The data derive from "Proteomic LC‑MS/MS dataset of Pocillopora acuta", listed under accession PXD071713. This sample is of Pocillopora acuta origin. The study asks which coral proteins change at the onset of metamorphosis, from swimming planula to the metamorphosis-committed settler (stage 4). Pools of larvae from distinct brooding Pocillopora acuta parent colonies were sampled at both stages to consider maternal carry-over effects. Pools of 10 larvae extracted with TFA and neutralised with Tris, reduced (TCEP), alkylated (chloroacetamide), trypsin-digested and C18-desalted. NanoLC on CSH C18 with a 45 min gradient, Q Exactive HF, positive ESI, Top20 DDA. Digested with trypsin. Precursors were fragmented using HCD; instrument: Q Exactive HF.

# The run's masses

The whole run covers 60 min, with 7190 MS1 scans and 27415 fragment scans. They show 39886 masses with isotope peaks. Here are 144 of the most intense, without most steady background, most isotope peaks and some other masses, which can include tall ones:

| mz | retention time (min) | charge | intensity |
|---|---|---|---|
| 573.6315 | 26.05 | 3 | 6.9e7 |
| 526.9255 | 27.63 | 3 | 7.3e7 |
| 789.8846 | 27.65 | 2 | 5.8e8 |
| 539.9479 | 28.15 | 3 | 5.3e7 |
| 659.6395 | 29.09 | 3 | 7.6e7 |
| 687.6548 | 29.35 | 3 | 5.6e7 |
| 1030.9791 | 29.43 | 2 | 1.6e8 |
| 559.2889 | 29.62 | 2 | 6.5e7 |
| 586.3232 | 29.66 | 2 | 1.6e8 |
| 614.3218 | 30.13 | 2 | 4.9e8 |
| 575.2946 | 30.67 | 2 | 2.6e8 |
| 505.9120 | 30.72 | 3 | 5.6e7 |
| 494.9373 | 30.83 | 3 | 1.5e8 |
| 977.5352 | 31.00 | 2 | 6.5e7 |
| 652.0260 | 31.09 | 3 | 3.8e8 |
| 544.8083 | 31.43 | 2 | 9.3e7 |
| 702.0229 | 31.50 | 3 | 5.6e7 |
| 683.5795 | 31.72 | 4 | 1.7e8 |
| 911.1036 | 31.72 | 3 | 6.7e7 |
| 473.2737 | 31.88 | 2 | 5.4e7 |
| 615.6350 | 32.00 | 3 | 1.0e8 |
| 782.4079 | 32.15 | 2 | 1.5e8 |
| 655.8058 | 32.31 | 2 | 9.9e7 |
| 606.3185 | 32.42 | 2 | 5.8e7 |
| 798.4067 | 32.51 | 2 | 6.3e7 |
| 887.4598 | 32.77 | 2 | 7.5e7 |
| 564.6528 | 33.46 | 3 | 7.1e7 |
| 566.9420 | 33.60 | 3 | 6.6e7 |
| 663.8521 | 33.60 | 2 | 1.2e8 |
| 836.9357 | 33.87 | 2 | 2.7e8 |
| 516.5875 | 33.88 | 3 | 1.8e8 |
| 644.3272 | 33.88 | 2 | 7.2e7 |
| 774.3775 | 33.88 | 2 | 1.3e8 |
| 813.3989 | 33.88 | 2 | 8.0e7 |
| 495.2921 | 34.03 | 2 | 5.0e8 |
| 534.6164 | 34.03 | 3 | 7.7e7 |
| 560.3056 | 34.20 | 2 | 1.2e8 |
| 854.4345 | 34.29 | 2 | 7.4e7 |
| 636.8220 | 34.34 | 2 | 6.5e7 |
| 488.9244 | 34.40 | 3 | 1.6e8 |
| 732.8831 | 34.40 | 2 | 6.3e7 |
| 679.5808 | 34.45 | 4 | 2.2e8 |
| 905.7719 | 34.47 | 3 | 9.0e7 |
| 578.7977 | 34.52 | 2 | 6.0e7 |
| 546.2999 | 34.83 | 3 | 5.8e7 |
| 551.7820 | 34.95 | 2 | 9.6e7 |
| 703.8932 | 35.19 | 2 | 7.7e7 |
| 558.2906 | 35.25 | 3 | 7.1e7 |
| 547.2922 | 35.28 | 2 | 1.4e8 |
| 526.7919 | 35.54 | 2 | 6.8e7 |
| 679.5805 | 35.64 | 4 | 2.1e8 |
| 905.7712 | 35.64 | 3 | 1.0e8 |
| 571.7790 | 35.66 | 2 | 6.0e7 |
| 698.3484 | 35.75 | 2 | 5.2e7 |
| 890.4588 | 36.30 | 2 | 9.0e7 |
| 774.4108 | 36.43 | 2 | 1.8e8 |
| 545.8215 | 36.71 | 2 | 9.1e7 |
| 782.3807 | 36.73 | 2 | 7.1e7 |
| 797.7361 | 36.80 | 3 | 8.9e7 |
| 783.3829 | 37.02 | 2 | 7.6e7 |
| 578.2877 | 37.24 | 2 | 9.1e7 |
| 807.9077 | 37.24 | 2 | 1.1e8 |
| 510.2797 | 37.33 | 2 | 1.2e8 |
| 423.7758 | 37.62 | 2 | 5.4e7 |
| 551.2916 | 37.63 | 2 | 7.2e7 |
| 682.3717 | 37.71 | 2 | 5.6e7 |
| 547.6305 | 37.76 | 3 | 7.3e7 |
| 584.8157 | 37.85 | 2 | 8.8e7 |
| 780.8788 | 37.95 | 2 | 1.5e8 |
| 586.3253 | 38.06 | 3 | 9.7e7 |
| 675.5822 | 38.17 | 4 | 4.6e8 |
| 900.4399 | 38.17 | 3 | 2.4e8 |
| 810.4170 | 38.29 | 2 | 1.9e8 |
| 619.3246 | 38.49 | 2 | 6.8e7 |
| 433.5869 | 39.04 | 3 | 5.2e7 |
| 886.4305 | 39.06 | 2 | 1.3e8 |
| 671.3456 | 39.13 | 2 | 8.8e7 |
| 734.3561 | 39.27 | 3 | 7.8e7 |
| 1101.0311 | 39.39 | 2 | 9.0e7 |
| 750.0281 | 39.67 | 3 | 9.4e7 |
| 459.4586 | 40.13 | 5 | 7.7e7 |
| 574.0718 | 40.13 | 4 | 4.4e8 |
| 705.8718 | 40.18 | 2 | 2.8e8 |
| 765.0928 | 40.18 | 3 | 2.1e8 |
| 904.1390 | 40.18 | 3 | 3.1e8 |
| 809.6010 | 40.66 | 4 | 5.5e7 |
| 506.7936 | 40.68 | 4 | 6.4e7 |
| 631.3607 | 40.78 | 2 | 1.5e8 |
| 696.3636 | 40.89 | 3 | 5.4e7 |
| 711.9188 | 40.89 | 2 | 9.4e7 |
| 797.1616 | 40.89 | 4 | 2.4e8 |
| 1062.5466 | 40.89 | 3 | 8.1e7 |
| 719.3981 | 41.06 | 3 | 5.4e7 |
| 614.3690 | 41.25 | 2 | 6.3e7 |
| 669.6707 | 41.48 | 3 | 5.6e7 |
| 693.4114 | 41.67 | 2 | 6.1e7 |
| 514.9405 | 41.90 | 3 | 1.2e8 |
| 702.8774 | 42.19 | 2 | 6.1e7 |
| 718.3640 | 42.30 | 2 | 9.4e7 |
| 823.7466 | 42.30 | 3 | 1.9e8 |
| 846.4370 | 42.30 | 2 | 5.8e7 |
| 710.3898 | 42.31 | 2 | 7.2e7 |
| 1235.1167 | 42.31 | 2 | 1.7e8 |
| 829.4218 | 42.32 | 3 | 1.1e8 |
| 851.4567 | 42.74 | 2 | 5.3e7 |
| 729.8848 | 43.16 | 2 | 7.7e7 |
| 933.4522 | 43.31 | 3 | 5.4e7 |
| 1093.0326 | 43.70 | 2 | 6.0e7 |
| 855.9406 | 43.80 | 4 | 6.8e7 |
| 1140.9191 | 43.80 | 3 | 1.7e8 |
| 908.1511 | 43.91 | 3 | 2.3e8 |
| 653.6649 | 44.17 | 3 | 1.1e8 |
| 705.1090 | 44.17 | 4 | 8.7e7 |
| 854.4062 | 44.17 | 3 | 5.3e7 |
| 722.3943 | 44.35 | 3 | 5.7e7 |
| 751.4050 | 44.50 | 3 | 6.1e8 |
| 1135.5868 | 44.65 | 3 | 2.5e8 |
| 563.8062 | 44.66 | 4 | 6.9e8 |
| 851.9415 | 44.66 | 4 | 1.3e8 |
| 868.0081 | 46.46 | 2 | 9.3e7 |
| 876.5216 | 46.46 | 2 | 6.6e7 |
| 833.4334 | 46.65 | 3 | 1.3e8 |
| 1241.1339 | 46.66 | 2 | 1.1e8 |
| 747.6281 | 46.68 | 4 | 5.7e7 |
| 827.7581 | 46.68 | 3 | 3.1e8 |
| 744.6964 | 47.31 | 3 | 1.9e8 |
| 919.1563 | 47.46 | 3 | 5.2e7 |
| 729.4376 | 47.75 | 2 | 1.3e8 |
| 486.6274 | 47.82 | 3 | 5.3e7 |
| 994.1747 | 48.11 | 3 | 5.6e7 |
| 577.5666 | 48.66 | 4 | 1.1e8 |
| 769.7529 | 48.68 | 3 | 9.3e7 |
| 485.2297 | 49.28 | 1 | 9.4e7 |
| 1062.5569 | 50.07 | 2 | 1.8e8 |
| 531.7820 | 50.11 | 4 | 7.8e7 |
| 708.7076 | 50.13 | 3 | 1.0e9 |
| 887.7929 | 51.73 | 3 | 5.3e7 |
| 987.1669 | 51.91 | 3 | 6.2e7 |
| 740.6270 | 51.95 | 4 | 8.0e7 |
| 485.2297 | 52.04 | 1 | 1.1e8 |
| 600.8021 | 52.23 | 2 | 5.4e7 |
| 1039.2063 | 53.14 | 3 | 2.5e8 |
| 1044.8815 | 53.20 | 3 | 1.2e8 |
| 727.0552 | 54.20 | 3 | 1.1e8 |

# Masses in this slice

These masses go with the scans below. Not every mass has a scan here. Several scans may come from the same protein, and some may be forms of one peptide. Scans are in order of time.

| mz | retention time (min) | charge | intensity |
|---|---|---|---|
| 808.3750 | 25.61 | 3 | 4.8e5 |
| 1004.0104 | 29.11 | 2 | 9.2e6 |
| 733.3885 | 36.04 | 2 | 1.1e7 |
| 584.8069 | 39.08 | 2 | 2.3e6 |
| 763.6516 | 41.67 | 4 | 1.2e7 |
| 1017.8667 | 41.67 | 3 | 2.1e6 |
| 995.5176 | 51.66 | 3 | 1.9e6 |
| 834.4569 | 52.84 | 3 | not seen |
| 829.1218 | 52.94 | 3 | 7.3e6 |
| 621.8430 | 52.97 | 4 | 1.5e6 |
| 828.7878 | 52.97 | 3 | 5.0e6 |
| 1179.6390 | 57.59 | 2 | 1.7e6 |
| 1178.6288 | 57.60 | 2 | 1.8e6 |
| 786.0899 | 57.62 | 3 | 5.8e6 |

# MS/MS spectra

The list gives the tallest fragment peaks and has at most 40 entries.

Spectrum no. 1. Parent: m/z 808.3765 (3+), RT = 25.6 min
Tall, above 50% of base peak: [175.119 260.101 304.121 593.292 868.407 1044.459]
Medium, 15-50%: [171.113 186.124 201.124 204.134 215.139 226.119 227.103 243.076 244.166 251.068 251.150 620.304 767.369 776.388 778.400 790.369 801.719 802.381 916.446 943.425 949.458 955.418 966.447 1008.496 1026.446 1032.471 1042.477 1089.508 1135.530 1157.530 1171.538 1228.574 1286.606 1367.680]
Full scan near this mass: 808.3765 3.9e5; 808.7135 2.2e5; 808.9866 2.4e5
Top hit: unassigned

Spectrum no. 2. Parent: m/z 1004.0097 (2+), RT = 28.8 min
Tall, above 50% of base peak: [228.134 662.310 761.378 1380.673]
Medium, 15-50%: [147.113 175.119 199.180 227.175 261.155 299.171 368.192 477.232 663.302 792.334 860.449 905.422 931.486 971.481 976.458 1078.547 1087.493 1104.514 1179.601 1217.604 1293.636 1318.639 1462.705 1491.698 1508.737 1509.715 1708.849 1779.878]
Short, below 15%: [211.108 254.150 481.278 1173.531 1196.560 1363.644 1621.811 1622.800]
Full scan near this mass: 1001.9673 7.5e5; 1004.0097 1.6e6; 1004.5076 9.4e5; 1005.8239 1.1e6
Top hit: VQASLQSNTFAVVGQSENK (confidence 99%)
Fragment assignments: y6 (662.310) | y7 (761.378) | b2 (228.134) | y13 (1380.673) | y9 (931.486) | y8 (860.449) | y4 (477.232) | y14 (1508.737) | y17 (1779.878) | b3 (299.171) | y10 (1078.547) | y14-NH3 (1491.698) | y11 (1179.601) | y12 (1293.636) | y2 (261.155) | y1 (147.113) | b4-H2O (368.192) | y16 (1708.849) | b2-NH3 (211.108) | b5-H2O (481.278) | y15 M+1 (1622.800) | y13-NH3 (1363.644) | y15 (1621.811)

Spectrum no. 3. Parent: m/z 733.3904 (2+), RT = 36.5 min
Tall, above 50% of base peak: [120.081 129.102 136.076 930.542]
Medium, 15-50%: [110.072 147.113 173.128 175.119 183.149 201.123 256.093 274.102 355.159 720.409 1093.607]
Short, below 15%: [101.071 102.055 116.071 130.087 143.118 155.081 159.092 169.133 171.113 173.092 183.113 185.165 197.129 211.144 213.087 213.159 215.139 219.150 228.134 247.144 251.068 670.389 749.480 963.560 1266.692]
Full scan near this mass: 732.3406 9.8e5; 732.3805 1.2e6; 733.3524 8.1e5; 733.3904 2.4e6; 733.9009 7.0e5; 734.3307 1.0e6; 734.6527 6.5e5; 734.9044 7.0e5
Top hit: DGTVYPLPSVVYR (confidence 90%)
Fragment assignments: y8 (930.542) | Y immonium (136.076) | y9 (1093.607) | b3-H2O (256.093) | y1 (175.119) | b4-H2O (355.159) | y6 (720.409) | b3 (274.102)

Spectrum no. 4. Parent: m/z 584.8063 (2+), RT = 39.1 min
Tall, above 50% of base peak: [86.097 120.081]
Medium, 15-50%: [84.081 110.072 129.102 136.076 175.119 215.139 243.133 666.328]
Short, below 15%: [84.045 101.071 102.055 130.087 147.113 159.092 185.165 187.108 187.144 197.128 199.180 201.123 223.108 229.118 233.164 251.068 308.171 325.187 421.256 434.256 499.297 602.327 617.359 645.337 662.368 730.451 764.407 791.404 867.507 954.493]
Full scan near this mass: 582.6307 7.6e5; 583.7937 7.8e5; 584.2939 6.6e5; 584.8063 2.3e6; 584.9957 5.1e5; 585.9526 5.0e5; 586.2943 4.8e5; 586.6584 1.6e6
Top hit: ELFLPFM[+15.9949]QK (confidence 90%)
Fragment assignments: L/I immonium (86.097) | F immonium (120.081) | y1-H2O (129.102) | a2 (215.139) | y5 (666.328) | K-NH3 immonium (84.081) | b2 (243.133) | a1 (102.055) | E-H2O immonium (84.045) | y5-CH4SO (602.327) | y1 (147.113) | Q immonium (101.071) | y1-NH3 (130.087)
Looks chimeric with: GHLILTLDVEYNPIR [z=3] - y1 (175.119) | b3 (308.171) | b4 (421.256) | y4 (499.297) | y6 (791.404)

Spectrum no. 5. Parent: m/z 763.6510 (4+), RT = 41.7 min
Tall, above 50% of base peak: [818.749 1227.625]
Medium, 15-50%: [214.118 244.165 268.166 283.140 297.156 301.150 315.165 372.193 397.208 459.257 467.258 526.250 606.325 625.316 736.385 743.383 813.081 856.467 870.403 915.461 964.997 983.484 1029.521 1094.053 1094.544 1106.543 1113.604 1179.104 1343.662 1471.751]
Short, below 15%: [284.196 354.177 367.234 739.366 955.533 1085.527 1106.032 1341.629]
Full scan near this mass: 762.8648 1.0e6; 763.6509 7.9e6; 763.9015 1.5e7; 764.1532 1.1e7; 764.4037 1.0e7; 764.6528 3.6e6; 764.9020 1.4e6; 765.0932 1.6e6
Top hit: LAVNSIPGIEEVNMIKDDGTVIHFTNPK (confidence 99%)
Fragment assignments: y22(3+) (818.749) | y22(2+) (1227.625) | y6 (743.383) | y7 (856.467) | y2 (244.165) | VNS-H2O internal (283.140) | y5 (606.325) | y12 (1343.662) | PGIE internal (397.208) | VNS internal (301.150) | y19(2+) (1094.053) | y13(2+) (736.385) | NSI-H2O internal (297.156) | y13 (1471.751) | y10 (1113.604) | y21(2+) (1179.104) | y18(2+) (1029.521) | b5-H2O (467.258) | IPG internal (268.166) | y6(2+) (372.193) | y16(2+) (915.461) | y4 (459.257) | PGIEEV internal (625.316) | PGIEE internal (526.250) | VN internal (214.118) | NSI internal (315.165) | y17(2+) (964.997) | y8 (955.533) | y19-NH3(2+) (1085.527) | b3 (284.196)

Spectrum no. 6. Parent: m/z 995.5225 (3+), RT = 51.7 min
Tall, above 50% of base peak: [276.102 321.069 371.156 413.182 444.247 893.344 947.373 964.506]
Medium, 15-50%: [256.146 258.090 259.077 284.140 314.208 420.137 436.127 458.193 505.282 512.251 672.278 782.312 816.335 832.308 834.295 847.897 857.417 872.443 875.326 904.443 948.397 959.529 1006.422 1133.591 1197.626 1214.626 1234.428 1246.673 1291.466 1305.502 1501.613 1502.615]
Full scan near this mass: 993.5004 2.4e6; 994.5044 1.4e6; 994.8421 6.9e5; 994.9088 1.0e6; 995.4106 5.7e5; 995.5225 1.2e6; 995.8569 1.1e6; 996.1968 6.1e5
Top hit: RPYLAFDDVLGDALQHTLPSFALPAEK (confidence 60%) or MISNDTLRQAFNIPHLVMVGRQNMAK (confidence 10%) or another sequence or form (confidence 30%)
Fragment assignments for the leading candidate: y4 (444.247) | y9 (959.529) | b22(2+) (1214.626)

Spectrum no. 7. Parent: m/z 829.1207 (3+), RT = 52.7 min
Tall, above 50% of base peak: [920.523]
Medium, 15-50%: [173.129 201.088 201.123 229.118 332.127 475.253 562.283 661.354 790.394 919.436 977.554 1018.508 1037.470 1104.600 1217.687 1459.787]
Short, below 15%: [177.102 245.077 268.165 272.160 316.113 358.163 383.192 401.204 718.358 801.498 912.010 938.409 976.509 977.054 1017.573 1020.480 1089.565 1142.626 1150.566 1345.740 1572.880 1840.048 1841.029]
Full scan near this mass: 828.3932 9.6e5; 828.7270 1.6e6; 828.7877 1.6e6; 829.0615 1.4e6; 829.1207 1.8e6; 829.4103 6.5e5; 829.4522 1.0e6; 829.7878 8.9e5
Top hit: SIAEMLPGILNQLSSEGLTNLRK with an M+1 precursor (confidence 99%)
Fragment assignments: y17(2+) (920.523) | a2 (173.129) | b2 (201.123) | y10 (1104.600) | AEM internal (332.127) | AE internal (201.088) | y18(2+) M+1 (977.554) | y13 (1459.787) | y11 (1217.687) | y17-NH3(2+) (912.010) | y18(2+) (977.054) | LPG internal (268.165) | b4 (401.204) | b3 (272.160) | b4-H2O (383.192) | y17 (1840.048) | y14 (1572.880) | y7 (801.498) | y9 (1017.573) | y21(2+) (1142.626) | y12 (1345.740)

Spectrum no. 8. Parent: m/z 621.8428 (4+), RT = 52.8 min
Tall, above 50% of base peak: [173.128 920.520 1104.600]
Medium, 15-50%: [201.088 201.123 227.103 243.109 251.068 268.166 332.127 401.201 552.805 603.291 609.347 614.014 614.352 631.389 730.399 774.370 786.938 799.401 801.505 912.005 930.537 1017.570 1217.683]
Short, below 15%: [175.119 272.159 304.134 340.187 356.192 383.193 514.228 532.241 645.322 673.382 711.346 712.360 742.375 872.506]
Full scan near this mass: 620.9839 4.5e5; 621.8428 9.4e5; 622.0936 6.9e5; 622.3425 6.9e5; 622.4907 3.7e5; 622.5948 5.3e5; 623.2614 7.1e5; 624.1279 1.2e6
Top hit: SIAEMLPGILNQLSSEGLTNLRK (confidence 99%)
Fragment assignments: a2 (173.128) | y10 (1104.600) | y17(2+) (920.520) | b2 (201.123) | AE internal (201.088) | y11(2+) (609.347) | y7 (801.505) | AEM internal (332.127) | y13(2+) (730.399) | y5 (631.389) | y14(2+) (786.938) | y9 (1017.570) | y11 (1217.683) | y5-NH3 (614.352) | y17-NH3(2+) (912.005) | y10(2+) (552.805) | LPG internal (268.166) | NQ internal (243.109) | y17(3+) (614.014) | y8 (930.537) | b8 (799.401) | b4 (401.201) | b5 (532.241) | LNQ internal (356.192) | b3 (272.159) | b5-H2O (514.228) | b6 (645.322) | y12(2+) (673.382) | b4-H2O (383.193) | b7 (742.375)

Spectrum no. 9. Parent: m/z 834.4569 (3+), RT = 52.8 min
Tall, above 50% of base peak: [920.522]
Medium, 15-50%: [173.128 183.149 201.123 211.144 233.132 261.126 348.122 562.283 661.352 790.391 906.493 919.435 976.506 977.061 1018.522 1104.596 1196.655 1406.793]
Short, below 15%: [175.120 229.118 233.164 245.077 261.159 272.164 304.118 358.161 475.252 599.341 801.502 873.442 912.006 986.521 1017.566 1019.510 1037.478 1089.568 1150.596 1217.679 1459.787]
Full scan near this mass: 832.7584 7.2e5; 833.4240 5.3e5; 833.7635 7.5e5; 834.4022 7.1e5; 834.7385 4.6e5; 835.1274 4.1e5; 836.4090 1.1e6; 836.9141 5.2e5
Top hit: SIAEM[+15.9949]LPGILNQLSSEGLTNLRK with an M+1 precursor (confidence 90%)
Fragment assignments: y17(2+) (920.522) | a2 (173.128) | b2 (201.123) | y10 (1104.596) | AEM[+15.9949] internal (348.122) | y18(2+) (977.061) | y11 (1217.679) | y17-NH3(2+) (912.006) | y13 (1459.787) | y7 (801.502) | y9 (1017.566) | y21(2+) (1150.596) | b3 (272.164)

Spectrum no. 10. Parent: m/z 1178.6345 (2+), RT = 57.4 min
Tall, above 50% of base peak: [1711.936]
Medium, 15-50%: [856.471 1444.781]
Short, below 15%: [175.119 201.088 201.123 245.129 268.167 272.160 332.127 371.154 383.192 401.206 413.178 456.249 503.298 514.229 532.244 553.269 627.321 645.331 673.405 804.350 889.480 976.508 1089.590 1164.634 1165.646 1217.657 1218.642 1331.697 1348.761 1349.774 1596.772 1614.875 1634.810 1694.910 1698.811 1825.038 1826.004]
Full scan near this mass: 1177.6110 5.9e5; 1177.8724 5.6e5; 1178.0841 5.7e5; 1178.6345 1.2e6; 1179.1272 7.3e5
Compared with scan 8, the neutral mass is about 128.09 Da lighter. Recurring here: scan 8's b2, b3, b4, b5 and b6. Moved by the same mass: that scan's y5 to 503.298 (y4 here), y7 to 673.405 (y6 here), y9 to 889.480 (y8 here), y10 to 976.508 (y9 here), y11 to 1089.590 (y10 here).
Top hit: SIAEMLPGILNQLSSEGLTNLR (confidence 99%)
Fragment assignments: y16 (1711.936) | y13 (1444.781) | y16(2+) (856.471) | y12 (1331.697) | b5-H2O (514.229) | y9 (976.508) | b4 (401.206) | b4-H2O (383.192) | b5 (532.244) | AEM internal (332.127) | y16-NH3 (1694.910) | y6 (673.405) | y17 (1825.038) | y10 (1089.590) | y11 (1217.657) | y1 (175.119) | y15 (1614.875) | y8 (889.480) | AE internal (201.088) | b6-H2O (627.321) | LPG internal (268.167) | b3 (272.160) | b6 (645.331) | b2 (201.123) | y4 (503.298)

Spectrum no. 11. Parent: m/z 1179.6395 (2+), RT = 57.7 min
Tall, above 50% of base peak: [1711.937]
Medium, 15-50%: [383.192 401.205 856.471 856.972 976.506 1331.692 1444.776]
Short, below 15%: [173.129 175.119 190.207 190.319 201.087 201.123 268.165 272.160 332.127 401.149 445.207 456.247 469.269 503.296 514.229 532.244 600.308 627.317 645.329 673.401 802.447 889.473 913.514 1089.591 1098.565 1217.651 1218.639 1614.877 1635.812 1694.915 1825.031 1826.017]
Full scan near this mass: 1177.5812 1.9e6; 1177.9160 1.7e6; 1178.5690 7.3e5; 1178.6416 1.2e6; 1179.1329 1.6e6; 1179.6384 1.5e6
Top hit: SIAEMLPGILNQLSSEGLTNLR with an M+2 precursor (confidence 99%)
Fragment assignments: y16 (1711.937) | y16(2+) M+1 (856.972) | y13 (1444.776) | y16(2+) (856.471) | y12 (1331.692) | b4 (401.205) | b4-H2O (383.192) | y9 (976.506) | b5-H2O (514.229) | AEM internal (332.127) | b5 (532.244) | y6 (673.401) | y10 (1089.591) | y15 (1614.877) | AE internal (201.087) | y8 (889.473) | y16-NH3 (1694.915) | y17 (1825.031) | LPG internal (268.165) | b3 (272.160) | b6-H2O (627.317) | y11 (1217.651) | b2 (201.123) | b6 (645.329) | y1 (175.119) | y4 (503.296) | a2 (173.129) | y7 (802.447)

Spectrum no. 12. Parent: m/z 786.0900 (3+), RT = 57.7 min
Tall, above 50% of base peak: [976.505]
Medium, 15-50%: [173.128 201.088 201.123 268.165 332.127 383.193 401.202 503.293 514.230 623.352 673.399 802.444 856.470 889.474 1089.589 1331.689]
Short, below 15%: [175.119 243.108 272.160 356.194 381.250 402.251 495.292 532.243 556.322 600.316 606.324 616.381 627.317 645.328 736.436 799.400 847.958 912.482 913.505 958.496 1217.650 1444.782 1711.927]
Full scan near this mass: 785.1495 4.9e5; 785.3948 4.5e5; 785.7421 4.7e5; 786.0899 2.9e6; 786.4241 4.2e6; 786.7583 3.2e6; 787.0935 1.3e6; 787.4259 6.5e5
Same neutral mass as scan 10, at another charge and at about the same time. Shared peaks include scan 10's y8, y9, y10, y11, y12, y13, y16 and y16(2+).
Top hit: SIAEMLPGILNQLSSEGLTNLR (confidence 99%)
Fragment assignments: y9 (976.505) | y6 (673.399) | y10 (1089.589) | a2 (173.128) | y8 (889.474) | y16(2+) (856.470) | y7 (802.444) | b2 (201.123) | y4 (503.293) | AEM internal (332.127) | y12 (1331.689) | PGILNQ internal (623.352) | b5-H2O (514.230) | LPG internal (268.165) | b4 (401.202) | b4-H2O (383.193) | AE internal (201.088) | y11 (1217.650) | b5 (532.243) | b3 (272.160) | y16-NH3(2+) (847.958) | y13 (1444.782) | b6-H2O (627.317) | b6 (645.328) | LPGI internal (381.250) | y1 (175.119) | LNQ internal (356.194) | PGILN internal (495.292) | b9 (912.482) | y5 (616.381) | NQ internal (243.108) | y9-H2O (958.496) | y16 (1711.927) | y11-H2O(2+) (600.316) | b8 (799.400)

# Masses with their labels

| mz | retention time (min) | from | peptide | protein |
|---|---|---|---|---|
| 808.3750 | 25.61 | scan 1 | unassigned | - |
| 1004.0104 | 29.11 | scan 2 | VQASLQSNTFAVVGQSENK | Transcription factor BTF3 (A0A3M6UMN4) |
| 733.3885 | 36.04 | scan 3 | DGTVYPLPSVVYR | Protein kinase domain-containing protein (A0A3M6TV06) |
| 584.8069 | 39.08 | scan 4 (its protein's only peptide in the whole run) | ELFLPFM[+15.9949]QK | Guanine nucleotide exchange factor MSS4 (A0A3M6UBU9) (rests on one peptide) |
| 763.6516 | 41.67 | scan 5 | LAVNSIPGIEEVNMIKDDGTVIHFTNPK | Transcription factor BTF3 (A0A3M6UMN4) |
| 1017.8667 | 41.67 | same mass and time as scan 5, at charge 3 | LAVNSIPGIEEVNMIKDDGTVIHFTNPK | Transcription factor BTF3 (A0A3M6UMN4) |
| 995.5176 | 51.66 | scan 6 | RPYLAFDDVLGDALQHTLPSFALPAEK (uncertain) | Protein kinase domain-containing protein (A0A3M6TV06), if the peptide is right |
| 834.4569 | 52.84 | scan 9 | SIAEM[+15.9949]LPGILNQLSSEGLTNLRK with an M+1 precursor | Transcription factor BTF3 (A0A3M6UMN4) |
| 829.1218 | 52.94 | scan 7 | SIAEMLPGILNQLSSEGLTNLRK with an M+1 precursor | Transcription factor BTF3 (A0A3M6UMN4) |
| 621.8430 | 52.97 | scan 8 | SIAEMLPGILNQLSSEGLTNLRK | Transcription factor BTF3 (A0A3M6UMN4) |
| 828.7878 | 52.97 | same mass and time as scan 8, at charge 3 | SIAEMLPGILNQLSSEGLTNLRK | Transcription factor BTF3 (A0A3M6UMN4) |
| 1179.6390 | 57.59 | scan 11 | SIAEMLPGILNQLSSEGLTNLR with an M+2 precursor | Transcription factor BTF3 (A0A3M6UMN4) |
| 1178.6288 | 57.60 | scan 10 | SIAEMLPGILNQLSSEGLTNLR | Transcription factor BTF3 (A0A3M6UMN4) |
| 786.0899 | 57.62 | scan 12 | SIAEMLPGILNQLSSEGLTNLR | Transcription factor BTF3 (A0A3M6UMN4) |

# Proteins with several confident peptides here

- Scans 2, 5, 7, 8, 9, 10, 11 and 12: 4 peptides of Transcription factor BTF3 (pdam_00015091, A0A3M6UMN4, Pocillopora damicornis). These scans cover residues 58-127 of its 169 residues.